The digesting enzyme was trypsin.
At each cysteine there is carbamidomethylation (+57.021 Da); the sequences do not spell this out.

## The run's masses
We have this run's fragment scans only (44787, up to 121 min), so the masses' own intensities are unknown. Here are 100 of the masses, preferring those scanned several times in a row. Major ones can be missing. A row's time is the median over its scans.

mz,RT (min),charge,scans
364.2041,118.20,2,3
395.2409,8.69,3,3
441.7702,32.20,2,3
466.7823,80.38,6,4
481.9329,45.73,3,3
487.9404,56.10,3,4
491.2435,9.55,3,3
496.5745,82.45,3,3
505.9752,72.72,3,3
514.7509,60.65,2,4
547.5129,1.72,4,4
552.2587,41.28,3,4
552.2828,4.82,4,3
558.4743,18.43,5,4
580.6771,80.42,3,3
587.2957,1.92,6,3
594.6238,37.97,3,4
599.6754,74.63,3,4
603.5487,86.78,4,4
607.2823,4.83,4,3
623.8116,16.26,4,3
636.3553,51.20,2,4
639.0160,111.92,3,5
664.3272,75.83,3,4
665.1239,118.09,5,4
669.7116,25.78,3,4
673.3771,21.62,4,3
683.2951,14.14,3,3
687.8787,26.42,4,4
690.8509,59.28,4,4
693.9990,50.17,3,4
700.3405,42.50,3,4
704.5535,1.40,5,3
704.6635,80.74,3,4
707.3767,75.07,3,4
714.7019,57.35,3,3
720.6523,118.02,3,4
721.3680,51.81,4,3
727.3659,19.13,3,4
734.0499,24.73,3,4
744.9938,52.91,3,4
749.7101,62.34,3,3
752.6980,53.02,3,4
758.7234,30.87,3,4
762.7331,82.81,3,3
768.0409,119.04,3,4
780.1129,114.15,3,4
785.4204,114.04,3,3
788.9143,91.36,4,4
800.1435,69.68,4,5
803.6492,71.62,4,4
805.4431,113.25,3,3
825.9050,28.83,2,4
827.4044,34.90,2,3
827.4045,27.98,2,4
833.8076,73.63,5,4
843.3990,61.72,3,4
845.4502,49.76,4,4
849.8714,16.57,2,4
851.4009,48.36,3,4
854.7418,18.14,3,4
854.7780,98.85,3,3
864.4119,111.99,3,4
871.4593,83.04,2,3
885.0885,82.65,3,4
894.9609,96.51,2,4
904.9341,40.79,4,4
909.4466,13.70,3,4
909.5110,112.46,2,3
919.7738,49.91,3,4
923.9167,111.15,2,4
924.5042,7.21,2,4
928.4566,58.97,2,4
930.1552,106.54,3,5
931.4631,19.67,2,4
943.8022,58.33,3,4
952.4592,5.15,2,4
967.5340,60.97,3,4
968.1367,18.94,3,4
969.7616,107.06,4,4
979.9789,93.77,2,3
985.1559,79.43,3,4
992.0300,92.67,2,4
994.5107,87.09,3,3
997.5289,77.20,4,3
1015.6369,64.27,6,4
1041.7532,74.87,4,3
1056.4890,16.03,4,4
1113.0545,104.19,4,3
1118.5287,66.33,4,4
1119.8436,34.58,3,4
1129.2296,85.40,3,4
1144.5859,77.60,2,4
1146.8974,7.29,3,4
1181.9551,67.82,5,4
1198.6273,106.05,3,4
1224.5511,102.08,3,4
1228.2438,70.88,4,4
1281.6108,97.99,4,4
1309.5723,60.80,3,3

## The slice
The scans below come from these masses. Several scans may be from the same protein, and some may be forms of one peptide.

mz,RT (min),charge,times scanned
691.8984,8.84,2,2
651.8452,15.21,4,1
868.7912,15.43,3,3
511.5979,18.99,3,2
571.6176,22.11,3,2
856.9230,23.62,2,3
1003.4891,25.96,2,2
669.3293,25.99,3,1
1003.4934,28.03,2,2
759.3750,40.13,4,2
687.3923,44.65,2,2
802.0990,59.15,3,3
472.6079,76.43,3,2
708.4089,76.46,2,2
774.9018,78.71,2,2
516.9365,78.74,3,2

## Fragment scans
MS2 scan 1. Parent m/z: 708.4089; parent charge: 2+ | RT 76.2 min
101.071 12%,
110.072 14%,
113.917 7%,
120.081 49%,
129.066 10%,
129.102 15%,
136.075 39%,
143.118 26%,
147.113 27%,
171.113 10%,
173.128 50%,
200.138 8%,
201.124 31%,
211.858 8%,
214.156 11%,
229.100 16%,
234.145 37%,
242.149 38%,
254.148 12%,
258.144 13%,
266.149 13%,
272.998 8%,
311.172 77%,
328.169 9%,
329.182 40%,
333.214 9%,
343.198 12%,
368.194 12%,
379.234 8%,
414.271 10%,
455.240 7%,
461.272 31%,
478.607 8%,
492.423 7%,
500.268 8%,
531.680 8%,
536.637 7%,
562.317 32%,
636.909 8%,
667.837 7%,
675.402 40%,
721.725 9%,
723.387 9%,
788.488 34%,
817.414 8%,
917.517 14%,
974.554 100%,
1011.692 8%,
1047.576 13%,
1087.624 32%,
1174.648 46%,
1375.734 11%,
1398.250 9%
Fragment matches:
mz,ion
101.071,a2
129.066,b2
129.102,y1-H2O
143.118,GI-CO internal
147.113,y1
171.113,GI internal
173.128,IS-CO internal
201.124,IS internal
214.156,a3
234.145,y2
242.149,b3
258.144,GIS internal
311.172,b4-H2O
329.182,b4
333.214,y3
343.198,LTQ internal
461.272,y4
562.317,y5
675.402,y6
788.488,y7
917.517,y8
974.554,y9
1087.624,y10
Candidate peptides: {"AGISLGEILTQVSK": "very high"}

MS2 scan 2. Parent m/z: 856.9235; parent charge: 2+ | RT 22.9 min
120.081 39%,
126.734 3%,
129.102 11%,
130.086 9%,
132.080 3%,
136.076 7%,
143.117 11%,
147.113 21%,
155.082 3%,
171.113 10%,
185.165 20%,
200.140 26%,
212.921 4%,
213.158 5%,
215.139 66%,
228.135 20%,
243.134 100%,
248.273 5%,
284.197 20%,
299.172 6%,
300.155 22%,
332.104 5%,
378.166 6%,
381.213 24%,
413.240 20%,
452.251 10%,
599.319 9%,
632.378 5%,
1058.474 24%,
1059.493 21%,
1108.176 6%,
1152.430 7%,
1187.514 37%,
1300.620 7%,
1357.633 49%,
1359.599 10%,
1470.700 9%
Fragment matches:
mz,ion
120.081,imm(F)
129.102,y1-H2O
130.086,y1-NH3
143.117,IG-CO internal
147.113,y1
171.113,IG internal
215.139,a2
243.134,b2
284.197,IGL internal
300.155,EIG internal
381.213,y3
413.240,b4
452.251,y4
599.319,y5
1058.474,y9
1187.514,y10
1357.633,y12
1470.700,y13
Candidate peptides: {"IEIGLEEDNTFASFK": "very high"}

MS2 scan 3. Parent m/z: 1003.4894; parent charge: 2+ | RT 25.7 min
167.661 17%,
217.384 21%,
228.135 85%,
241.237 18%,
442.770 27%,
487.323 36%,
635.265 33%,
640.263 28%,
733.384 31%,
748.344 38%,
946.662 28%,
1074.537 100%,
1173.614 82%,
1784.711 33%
Fragment matches:
mz,ion
228.135,b2
635.265,y6
748.344,y7
1074.537,y11
1173.614,y12
Candidate peptides: {"LNEN(deam)DFVVGAVVISDDGNK": "high"}

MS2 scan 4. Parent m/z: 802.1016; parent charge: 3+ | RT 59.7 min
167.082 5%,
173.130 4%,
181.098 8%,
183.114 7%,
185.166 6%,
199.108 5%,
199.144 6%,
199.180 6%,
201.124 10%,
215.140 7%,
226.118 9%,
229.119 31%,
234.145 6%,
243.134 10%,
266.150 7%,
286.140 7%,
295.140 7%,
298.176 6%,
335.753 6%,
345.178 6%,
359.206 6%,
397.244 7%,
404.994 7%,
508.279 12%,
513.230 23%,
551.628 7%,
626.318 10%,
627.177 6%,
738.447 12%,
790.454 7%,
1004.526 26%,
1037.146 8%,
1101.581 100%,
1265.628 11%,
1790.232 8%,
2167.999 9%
Fragment matches:
mz,ion
181.098,PT-H2O internal
199.108,PT internal
199.144,VV internal
201.124,a2
215.140,EI-CO internal
226.118,PGA internal
229.119,b2
234.145,y2
243.134,EI internal
298.176,PTV internal
345.178,y3-H2O
397.244,PTVV internal
513.230,PGASAE internal
738.447,b7
1004.526,y10
1101.581,y11
Candidate peptides: {"IDLPTVVVTTTYPGASAEIIESK": "low"}

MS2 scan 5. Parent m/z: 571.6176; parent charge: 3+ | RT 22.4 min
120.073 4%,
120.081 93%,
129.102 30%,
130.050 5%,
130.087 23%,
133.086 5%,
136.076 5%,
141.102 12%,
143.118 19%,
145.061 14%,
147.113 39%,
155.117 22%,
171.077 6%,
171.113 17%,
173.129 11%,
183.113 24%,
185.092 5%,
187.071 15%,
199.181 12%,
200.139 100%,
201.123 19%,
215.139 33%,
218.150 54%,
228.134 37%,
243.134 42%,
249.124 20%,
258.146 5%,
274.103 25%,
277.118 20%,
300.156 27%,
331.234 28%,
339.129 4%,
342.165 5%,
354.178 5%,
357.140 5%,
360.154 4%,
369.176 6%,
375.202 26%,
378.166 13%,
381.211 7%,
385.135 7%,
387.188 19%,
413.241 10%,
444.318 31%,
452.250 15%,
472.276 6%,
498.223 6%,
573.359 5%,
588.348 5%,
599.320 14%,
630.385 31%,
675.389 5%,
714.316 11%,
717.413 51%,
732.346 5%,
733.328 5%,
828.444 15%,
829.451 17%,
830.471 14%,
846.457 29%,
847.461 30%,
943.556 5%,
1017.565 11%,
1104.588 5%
The same neutral mass as scan 2, in a different charge state. Recurring here: scan 2's b2, b4, y1, y3, y4 and y5.
Fragment matches:
mz,ion
120.081,imm(F)
129.102,y1-H2O
130.087,y1-NH3
147.113,y1
215.139,a2
243.134,b2
300.156,EIG internal
381.211,y3
413.241,b4
452.250,y4
599.320,y5
Candidate peptides: {"IEIGLEEDNTFASFK": "high"}

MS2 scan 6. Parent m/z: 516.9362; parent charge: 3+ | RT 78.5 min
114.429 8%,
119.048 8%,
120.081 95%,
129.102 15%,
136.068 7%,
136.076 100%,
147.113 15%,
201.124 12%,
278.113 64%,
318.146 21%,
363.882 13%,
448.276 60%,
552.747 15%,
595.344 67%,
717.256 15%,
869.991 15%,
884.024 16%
Fragment matches:
mz,ion
120.081,imm(F)
129.102,y1-H2O
136.076,imm(Y)
147.113,y1
278.113,b2
448.276,y4
595.344,y5
Candidate peptides: {"YNLTYADLFSTLK": "high"}

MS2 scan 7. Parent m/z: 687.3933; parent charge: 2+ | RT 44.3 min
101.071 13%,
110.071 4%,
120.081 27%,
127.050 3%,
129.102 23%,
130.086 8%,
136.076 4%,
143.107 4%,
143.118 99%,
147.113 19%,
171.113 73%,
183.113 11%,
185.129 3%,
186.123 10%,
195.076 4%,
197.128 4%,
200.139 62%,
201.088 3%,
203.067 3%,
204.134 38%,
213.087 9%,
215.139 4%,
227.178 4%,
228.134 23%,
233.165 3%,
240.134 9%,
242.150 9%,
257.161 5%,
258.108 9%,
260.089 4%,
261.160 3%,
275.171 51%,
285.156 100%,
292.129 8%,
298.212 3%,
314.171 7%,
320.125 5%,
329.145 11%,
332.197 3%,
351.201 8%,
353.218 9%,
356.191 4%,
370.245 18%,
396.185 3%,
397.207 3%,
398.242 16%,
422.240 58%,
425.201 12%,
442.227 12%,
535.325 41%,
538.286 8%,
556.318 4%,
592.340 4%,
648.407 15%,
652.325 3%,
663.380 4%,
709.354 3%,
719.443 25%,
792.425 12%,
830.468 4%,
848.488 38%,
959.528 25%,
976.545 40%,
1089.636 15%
Fragment matches:
mz,ion
101.071,imm(Q)
120.081,imm(F)
129.102,y1-H2O
130.086,y1-NH3
143.118,a2
147.113,y1
171.113,b2
185.129,AI internal
186.123,y2-H2O
200.139,LN-CO internal
201.088,EA internal
204.134,y2
228.134,LN internal
233.165,LF-CO internal
242.150,IQ internal
257.161,a3
258.108,QE internal
261.160,LF internal
275.171,y3
285.156,b3
298.212,AIL internal
314.171,EAI internal
329.145,QEA internal
332.197,LFA internal
356.191,NIQ internal
370.245,a4
398.242,b4
422.240,y4
442.227,IQEA internal
535.325,y5
648.407,y6
709.354,b7-NH3
719.443,y7
848.488,y8
959.528,y9-NH3
976.545,y9
1089.636,y10
Candidate peptides: {"GLNIQEAILFAGK": "very high"}

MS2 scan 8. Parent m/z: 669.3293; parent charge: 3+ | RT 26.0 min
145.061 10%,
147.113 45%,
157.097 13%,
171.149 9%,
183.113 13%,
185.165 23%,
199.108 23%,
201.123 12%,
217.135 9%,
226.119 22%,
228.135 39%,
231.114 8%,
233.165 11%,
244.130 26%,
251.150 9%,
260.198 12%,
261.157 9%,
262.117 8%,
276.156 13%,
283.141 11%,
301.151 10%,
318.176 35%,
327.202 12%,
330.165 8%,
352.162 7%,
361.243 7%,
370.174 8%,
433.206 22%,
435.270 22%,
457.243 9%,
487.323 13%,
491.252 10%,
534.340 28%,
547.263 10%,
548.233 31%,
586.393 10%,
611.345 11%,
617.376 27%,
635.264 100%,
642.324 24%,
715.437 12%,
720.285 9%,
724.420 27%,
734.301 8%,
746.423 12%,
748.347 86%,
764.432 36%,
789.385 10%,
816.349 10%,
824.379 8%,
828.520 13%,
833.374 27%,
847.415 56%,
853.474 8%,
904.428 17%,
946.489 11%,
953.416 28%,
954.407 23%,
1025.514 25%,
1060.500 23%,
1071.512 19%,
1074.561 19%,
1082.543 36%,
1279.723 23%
Same neutral mass as scan 3, at another charge and at about the same time. Recurring here: scan 3's b2, y6, y7 and y11.
Fragment matches:
mz,ion
147.113,y1
157.097,VG internal
183.113,IS-H2O internal
201.123,IS internal
228.135,b2
244.130,y2-NH3
261.157,y2
301.151,y3-NH3
318.176,y3
327.202,VVGA internal
433.206,y4
548.233,y5
635.264,y6
734.301,b6
748.347,y7
816.349,b7-NH3
833.374,b7
847.415,y8
946.489,y9
1060.500,b10
1074.561,y11
Candidate peptides: {"LNEN(deam)DFVVGAVVISDDGNK": "high"}

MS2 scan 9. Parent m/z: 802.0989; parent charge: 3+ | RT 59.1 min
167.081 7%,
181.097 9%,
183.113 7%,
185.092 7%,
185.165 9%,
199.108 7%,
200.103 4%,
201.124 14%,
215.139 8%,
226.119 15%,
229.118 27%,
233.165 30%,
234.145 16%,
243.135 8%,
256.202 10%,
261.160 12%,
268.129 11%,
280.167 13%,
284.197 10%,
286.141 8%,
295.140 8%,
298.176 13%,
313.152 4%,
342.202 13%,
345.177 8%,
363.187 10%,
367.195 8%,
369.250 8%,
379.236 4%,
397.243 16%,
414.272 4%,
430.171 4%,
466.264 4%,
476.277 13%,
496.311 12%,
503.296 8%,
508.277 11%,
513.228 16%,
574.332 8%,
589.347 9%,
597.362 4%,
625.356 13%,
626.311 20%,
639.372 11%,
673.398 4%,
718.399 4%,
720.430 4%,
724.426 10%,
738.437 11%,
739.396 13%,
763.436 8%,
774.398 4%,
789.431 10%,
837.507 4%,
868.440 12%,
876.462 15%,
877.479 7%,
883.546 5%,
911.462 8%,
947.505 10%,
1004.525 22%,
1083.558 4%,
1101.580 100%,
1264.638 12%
Fragment matches:
mz,ion
181.097,PT-H2O internal
199.108,PT internal
201.124,a2
215.139,EI-CO internal
226.119,PGA internal
229.118,b2
234.145,y2
243.135,EI internal
280.167,PTV-H2O internal
298.176,PTV internal
313.152,PGAS internal
342.202,b3
345.177,y3-H2O
363.187,y3
397.243,PTVV internal
496.311,PTVVV internal
513.228,PGASAE internal
597.362,PTVVVT internal
639.372,b6
718.399,y6
720.430,b7-H2O
738.437,b7
789.431,y7
837.507,b8
876.462,y8
947.505,y9
1004.525,y10
1083.558,y11-H2O
1101.580,y11
1264.638,y12
Candidate peptides: {"IDLPTVVVTTTYPGASAEIIESK": "very high"}

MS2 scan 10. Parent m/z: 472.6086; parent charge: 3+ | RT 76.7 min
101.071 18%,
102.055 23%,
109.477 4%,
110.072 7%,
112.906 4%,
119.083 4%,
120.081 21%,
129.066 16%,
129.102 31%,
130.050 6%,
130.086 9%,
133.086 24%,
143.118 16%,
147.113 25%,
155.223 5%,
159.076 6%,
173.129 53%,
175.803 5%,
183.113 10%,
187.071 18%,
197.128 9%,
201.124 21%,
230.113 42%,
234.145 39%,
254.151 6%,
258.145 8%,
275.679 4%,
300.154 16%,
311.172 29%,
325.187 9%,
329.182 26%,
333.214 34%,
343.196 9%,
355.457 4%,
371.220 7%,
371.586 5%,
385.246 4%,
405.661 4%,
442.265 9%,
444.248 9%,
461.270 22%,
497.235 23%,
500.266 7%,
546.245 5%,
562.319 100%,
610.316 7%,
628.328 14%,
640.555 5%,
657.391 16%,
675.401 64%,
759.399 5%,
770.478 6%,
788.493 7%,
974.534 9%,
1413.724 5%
Same neutral mass as scan 1, in a different charge state and at about the same time. The peaks in common include scan 1's b4, y1, y2, y3, y4, y5, y6 and y7.
Fragment matches:
mz,ion
101.071,a2
102.055,imm(E)
129.066,b2
129.102,y1-H2O
130.086,y1-NH3
147.113,y1
159.076,GE-CO internal
173.129,IS-CO internal
183.113,IS-H2O internal
187.071,GE internal
201.124,IS internal
230.113,TQ internal
234.145,y2
258.145,GIS internal
300.154,LGE internal
311.172,b4-H2O
325.187,LTQ-H2O internal
329.182,b4
333.214,y3
343.196,LTQ internal
442.265,b5
444.248,y4-NH3
461.270,y4
562.319,y5
610.316,b7-H2O
628.328,b7
657.391,y6-H2O
675.401,y6
770.478,y7-H2O
788.493,y7
Candidate peptides: {"AGISLGEILTQVSK": "very high"}

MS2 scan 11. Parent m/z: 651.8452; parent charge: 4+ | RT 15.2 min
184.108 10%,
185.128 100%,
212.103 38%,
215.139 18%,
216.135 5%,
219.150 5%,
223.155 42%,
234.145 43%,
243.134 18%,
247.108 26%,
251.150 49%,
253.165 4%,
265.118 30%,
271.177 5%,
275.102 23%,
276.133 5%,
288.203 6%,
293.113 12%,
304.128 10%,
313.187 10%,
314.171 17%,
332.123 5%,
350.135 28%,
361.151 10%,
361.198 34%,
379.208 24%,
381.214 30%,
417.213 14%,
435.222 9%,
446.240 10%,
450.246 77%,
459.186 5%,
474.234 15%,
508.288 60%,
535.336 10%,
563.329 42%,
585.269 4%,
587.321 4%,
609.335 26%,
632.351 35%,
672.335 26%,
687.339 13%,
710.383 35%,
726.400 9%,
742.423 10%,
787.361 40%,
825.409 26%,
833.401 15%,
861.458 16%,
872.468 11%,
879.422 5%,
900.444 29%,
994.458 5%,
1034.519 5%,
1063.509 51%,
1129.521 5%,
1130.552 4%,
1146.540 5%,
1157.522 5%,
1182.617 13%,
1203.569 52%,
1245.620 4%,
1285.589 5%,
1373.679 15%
Fragment matches:
mz,ion
223.155,a2
251.150,b2
271.177,y2-NH3
288.203,y2
313.187,IQA internal
361.198,b3-H2O
379.208,b3
435.222,TGYI internal
450.246,b4
508.288,y4
535.336,a5
563.329,b5
609.335,y5
632.351,b6-H2O
710.383,y6
726.400,y12++
825.409,y7
861.458,b8
1182.617,y10
Candidate peptides: {"HIQAISPNYEIRPFLDTTGYIR": "very high"}

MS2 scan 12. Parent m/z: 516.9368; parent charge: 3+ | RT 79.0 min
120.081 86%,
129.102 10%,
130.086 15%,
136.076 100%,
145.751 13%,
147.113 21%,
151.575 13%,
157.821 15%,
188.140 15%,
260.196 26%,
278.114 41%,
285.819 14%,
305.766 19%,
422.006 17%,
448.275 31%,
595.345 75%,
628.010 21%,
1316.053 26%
Same precursor as scan 6. Shared peaks include that scan's b2, y1, y4 and y5.
Fragment matches:
mz,ion
120.081,imm(F)
129.102,y1-H2O
130.086,y1-NH3
136.076,imm(Y)
147.113,y1
260.196,y2
278.114,b2
448.275,y4
595.345,y5
Candidate peptides: {"YNLTYADLFSTLK": "high"}

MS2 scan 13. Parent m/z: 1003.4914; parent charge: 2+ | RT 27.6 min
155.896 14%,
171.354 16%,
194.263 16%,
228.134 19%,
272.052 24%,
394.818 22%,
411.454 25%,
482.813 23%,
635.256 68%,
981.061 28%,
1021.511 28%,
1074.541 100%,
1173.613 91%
Same neutral mass as scan 8, at another charge, but 2 min later. Recurring here: scan 8's b2, y6 and y11.
Fragment matches:
mz,ion
228.134,b2
635.256,y6
1074.541,y11
1173.613,y12
Candidate peptides: {"LNEN(deam)DFVVGAVVISDDGNK": "low"}

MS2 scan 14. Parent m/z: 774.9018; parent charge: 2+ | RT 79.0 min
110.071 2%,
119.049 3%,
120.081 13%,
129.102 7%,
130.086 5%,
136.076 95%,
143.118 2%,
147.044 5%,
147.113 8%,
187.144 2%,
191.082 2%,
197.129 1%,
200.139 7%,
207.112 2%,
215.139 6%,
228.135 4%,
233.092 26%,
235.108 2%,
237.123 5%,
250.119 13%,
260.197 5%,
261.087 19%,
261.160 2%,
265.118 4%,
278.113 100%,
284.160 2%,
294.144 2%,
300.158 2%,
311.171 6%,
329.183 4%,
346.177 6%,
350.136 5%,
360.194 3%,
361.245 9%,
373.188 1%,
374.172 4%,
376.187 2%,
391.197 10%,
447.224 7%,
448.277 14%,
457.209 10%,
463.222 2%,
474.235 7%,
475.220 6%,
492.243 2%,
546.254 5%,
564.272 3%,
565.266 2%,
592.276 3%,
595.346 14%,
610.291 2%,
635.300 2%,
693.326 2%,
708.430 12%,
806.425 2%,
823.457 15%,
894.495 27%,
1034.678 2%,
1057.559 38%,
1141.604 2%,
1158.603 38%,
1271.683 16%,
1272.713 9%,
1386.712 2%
The same neutral mass as scan 12, in a different charge state and at about the same time. The peaks in common include scan 12's b2, y1, y2, y4 and y5.
Fragment matches:
mz,ion
120.081,imm(F)
129.102,y1-H2O
130.086,y1-NH3
136.076,imm(Y)
147.113,y1
187.144,LT-CO internal
197.129,LT-H2O internal
200.139,NL-CO internal
207.112,YA-CO internal
215.139,LT internal
228.135,NL internal
235.108,YA internal
237.123,TY-CO internal
250.119,a2
260.197,y2
261.087,b2-NH3
261.160,LF internal
265.118,TY internal
278.113,b2
300.158,ADL internal
311.171,NLT-H2O internal
329.183,NLT internal
350.136,YAD internal
361.245,y3
373.188,b3-H2O
374.172,b3-NH3
376.187,DLF internal
391.197,b3
447.224,ADLF internal
448.277,y4
463.222,YADL internal
474.235,b4-H2O
475.220,b4-NH3
492.243,b4
595.346,y5
708.430,y6
806.425,y7-NH3
823.457,y7
894.495,y8
1057.559,y9
1158.603,y10
1271.683,y11
Candidate peptides: {"YNLTYADLFSTLK": "very high"}

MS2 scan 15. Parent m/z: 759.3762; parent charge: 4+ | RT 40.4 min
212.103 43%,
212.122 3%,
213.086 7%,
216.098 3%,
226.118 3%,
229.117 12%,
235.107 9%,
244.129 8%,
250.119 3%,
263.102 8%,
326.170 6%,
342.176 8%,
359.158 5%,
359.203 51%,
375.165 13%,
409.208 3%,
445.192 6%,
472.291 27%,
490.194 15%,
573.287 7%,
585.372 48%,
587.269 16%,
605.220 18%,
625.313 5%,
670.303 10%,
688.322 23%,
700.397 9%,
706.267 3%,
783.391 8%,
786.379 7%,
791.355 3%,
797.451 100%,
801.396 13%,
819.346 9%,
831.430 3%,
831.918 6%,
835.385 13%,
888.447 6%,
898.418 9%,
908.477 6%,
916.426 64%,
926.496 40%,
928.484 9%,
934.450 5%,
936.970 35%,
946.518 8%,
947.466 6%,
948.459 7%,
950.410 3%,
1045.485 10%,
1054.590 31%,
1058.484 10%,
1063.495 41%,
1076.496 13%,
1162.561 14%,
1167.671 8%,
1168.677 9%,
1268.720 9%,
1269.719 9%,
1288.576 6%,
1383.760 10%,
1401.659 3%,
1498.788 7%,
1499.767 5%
Fragment matches:
mz,ion
212.103,PN internal
213.086,PD internal
229.117,b2
235.107,DF-CO internal
244.129,DK internal
263.102,DF internal
326.170,PDI internal
342.176,y3-NH3
359.158,DKD internal
359.203,y3
375.165,PNY internal
445.192,DTID internal
472.291,y4
490.194,PNYD internal
585.372,y5
587.269,b5
605.220,PNYDD internal
670.303,b6-H2O
688.322,b6
700.397,y6
706.267,PNYDDT internal
783.391,b7-H2O
797.451,y7
801.396,b7
831.430,y14++
888.447,y15++
898.418,b8-H2O
908.477,y8-H2O
916.426,b8
926.496,y8
936.970,y16++
1045.485,b9-H2O
1054.590,y9
1063.495,b9
1162.561,b10
1167.671,y10
1168.677,y10 isotope
1268.720,y11
1269.719,y11 isotope
1383.760,y12
1498.788,y13
Candidate peptides: {"DIDKDTIDFVPNYDDTLKEPDILPSR": "very high"}

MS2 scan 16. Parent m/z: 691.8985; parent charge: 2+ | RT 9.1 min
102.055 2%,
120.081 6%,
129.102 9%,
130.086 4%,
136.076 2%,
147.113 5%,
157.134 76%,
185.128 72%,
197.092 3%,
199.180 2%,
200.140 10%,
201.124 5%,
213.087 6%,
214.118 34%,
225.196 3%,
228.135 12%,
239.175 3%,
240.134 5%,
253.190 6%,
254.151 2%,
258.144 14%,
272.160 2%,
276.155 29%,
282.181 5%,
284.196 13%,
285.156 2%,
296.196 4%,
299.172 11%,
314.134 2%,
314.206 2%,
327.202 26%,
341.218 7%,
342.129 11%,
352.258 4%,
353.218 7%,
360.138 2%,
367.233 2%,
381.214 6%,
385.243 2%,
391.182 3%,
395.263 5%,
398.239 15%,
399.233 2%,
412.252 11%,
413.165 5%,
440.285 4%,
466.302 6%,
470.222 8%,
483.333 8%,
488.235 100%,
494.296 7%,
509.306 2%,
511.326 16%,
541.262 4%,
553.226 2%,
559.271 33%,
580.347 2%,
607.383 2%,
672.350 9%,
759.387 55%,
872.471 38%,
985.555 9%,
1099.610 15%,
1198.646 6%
Fragment matches:
mz,ion
102.055,imm(E)
129.102,y1-H2O
130.086,y1-NH3
147.113,y1
157.134,a2
185.128,b2
200.140,NL-CO internal
201.124,IS internal
213.087,PD internal
214.118,VN internal
228.135,NL internal
254.151,SLA-H2O internal
258.144,y2-H2O
272.160,SLA internal
276.155,y2
282.181,LAP internal
284.196,b3
296.196,LIS-H2O internal
314.206,LIS internal
327.202,IVN internal
341.218,NLI internal
342.129,PDE internal
381.214,b4-NH3
385.243,ISLA internal
391.182,y3
398.239,b4
413.165,APDE internal
440.285,IVNL internal
470.222,y4-H2O
488.235,y4
494.296,b5-NH3
511.326,b5
541.262,y5-H2O
559.271,y5
607.383,b6-NH3
672.350,y6
759.387,y7
872.471,y8
985.555,y9
Candidate peptides: {"AIVNLISLAPDEK": "very high"}

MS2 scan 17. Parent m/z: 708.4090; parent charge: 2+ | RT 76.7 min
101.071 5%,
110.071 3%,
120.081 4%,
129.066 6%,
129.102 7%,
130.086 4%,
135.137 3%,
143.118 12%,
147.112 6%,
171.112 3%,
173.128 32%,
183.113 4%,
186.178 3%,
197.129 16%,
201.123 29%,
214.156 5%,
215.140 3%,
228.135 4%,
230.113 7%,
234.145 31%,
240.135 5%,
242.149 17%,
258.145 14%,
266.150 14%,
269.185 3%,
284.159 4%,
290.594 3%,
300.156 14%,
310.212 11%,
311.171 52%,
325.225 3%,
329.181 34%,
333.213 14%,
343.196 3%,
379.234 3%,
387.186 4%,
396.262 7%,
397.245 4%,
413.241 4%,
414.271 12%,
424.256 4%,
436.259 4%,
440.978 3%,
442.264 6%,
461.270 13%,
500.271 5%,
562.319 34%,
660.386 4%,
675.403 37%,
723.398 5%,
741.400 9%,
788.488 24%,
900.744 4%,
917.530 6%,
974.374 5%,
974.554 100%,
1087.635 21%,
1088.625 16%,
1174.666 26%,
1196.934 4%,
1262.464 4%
The same precursor as scan 1. Recurring here: that scan's y3, y4, y5, y6, y7, y8, y9 and y10.
Fragment matches:
mz,ion
101.071,a2
129.066,b2
129.102,y1-H2O
130.086,y1-NH3
143.118,GI-CO internal
147.112,y1
171.112,GI internal
173.128,IS-CO internal
183.113,IS-H2O internal
197.129,LT-H2O internal
201.123,IS internal
214.156,a3
215.140,LT internal
228.135,QV internal
230.113,TQ internal
234.145,y2
240.135,GIS-H2O internal
242.149,b3
258.145,GIS internal
300.156,LGE internal
311.171,b4-H2O
329.181,b4
333.213,y3
343.196,LTQ internal
387.186,SLGE internal
413.241,LGEI internal
414.271,a5
424.256,b5-H2O
442.264,b5
461.270,y4
562.319,y5
675.403,y6
723.398,b8-H2O
788.488,y7
917.530,y8
974.554,y9
1087.635,y10
1174.666,y11
Candidate peptides: {"AGISLGEILTQVSK": "very high"}

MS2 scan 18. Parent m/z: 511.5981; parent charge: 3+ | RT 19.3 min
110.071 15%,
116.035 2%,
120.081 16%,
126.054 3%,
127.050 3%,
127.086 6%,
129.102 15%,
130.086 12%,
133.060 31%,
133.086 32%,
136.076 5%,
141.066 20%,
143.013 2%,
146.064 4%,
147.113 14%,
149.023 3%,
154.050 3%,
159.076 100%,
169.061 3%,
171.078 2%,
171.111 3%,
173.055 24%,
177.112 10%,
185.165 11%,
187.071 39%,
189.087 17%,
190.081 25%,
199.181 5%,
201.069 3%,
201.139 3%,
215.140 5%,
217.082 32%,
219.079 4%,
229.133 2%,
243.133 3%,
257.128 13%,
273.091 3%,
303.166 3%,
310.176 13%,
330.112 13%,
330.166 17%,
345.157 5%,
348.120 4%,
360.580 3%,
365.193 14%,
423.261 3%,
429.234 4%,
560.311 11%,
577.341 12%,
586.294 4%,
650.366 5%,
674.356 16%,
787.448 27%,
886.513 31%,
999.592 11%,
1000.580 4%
Fragment matches:
mz,ion
110.071,imm(H)
129.102,y1-H2O
130.086,y1-NH3
136.076,imm(Y)
147.113,y1
159.076,a2
169.061,b2-H2O
187.071,b2
189.087,SE-CO internal
201.069,MS-H2O internal
215.140,EI-CO internal
217.082,SE internal
219.079,MS internal
243.133,EI internal
310.176,y2
330.112,MSE-H2O internal
330.166,SEI internal
348.120,MSE internal
365.193,LNH internal
423.261,y3
429.234,SEIV internal
560.311,y4
674.356,y5
787.448,y6
886.513,y7
999.592,y8
Candidate peptides: {"DAMSEIVLNHLYK": "very high"}

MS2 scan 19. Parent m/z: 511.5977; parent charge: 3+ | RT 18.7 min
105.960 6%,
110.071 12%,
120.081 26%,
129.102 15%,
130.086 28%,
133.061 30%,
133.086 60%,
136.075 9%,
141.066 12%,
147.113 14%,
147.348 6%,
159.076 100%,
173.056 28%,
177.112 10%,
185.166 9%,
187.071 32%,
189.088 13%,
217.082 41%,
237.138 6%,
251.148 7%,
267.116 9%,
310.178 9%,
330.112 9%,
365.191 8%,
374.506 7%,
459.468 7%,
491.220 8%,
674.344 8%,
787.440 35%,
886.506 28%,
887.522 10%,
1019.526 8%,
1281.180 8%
The same precursor as scan 18. The peaks in common include scan 18's b2, y1, y2, y6 and y7.
Fragment matches:
mz,ion
110.071,imm(H)
129.102,y1-H2O
130.086,y1-NH3
136.075,imm(Y)
147.113,y1
159.076,a2
187.071,b2
189.088,SE-CO internal
217.082,SE internal
251.148,HL internal
310.178,y2
365.191,LNH internal
787.440,y6
886.506,y7
Candidate peptides: {"DAMSEIVLNHLYK": "high"}

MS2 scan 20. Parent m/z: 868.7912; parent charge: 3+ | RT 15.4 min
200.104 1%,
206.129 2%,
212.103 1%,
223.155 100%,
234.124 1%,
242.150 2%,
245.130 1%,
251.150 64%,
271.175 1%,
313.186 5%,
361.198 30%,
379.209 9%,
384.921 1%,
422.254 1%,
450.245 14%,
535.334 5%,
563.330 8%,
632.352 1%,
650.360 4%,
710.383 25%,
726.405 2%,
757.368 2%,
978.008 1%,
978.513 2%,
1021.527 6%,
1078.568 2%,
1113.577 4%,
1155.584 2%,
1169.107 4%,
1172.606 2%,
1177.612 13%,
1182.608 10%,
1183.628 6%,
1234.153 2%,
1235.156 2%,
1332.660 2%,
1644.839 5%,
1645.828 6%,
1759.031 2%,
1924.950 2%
The same neutral mass as scan 11, in a different charge state and at about the same time. The peaks in common include that scan's b2, b3, b4, b5, y6, y10 and y12++.
Fragment matches:
mz,ion
200.104,QA internal
212.103,PN internal
223.155,a2
242.150,IQ internal
245.130,PF internal
251.150,b2
271.175,y2-NH3
313.186,IQA internal
361.198,b3-H2O
379.209,b3
422.254,a4
450.245,b4
535.334,a5
563.330,b5
632.352,b6-H2O
650.360,b6
710.383,y6
726.405,y12++
978.008,y16++
978.513,y16++ isotope
1021.527,y17++
1113.577,y19++
1169.107,y20-NH3++
1177.612,y20++
1182.608,y10
1234.153,y21++
Candidate peptides: {"HIQAISPNYEIRPFLDTTGYIR": "high"}

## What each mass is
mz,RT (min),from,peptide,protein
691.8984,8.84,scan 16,AIVNLISLAPDEK,gyrA
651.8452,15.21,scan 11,HIQAISPNYEIRPFLDTTGYIR,hefC
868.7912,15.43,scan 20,HIQAISPNYEIRPFLDTTGYIR,hefC
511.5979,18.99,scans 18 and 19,DAMSEIVLNHLYK,gyrA
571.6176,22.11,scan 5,IEIGLEEDNTFASFK,hefC
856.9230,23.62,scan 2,IEIGLEEDNTFASFK,hefC
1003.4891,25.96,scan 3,LNEN(deam)DFVVGAVVISDDGNK,a variant or close relative of gyrA
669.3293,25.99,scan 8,LNEN(deam)DFVVGAVVISDDGNK,a variant or close relative of gyrA
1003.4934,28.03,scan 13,LNEN(deam)DFVVGAVVISDDGNK (uncertain),"a variant or close relative of gyrA, if the peptide is right"
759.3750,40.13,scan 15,DIDKDTIDFVPNYDDTLKEPDILPSR,gyrA
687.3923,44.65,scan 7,GLNIQEAILFAGK,hefC
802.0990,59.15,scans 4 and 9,IDLPTVVVTTTYPGASAEIIESK,hefC
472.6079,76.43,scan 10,AGISLGEILTQVSK,hefC
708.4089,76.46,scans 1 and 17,AGISLGEILTQVSK,hefC
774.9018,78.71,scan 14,YNLTYADLFSTLK,hefC
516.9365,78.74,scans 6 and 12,YNLTYADLFSTLK,hefC

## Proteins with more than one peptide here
- Scans 1, 2, 5, 6, 7, 9, 10, 11, 12, 14, 17 and 20: 6 peptides of Efflux RND transporter permease subunit HefC (hefC, A0A7K1P0W8). These scans cover residues 38-60, 193-205, 254-268, 298-319, 812-825 and 936-948 of its 1026 residues. Scan 4 may belong here too.
- Scans 3, 8, 15, 16, 18 and 19: 4 peptides of DNA gyrase subunit A (gyrA, A0AAE7PJA6) or of its close relatives. Scan 13 may belong here too.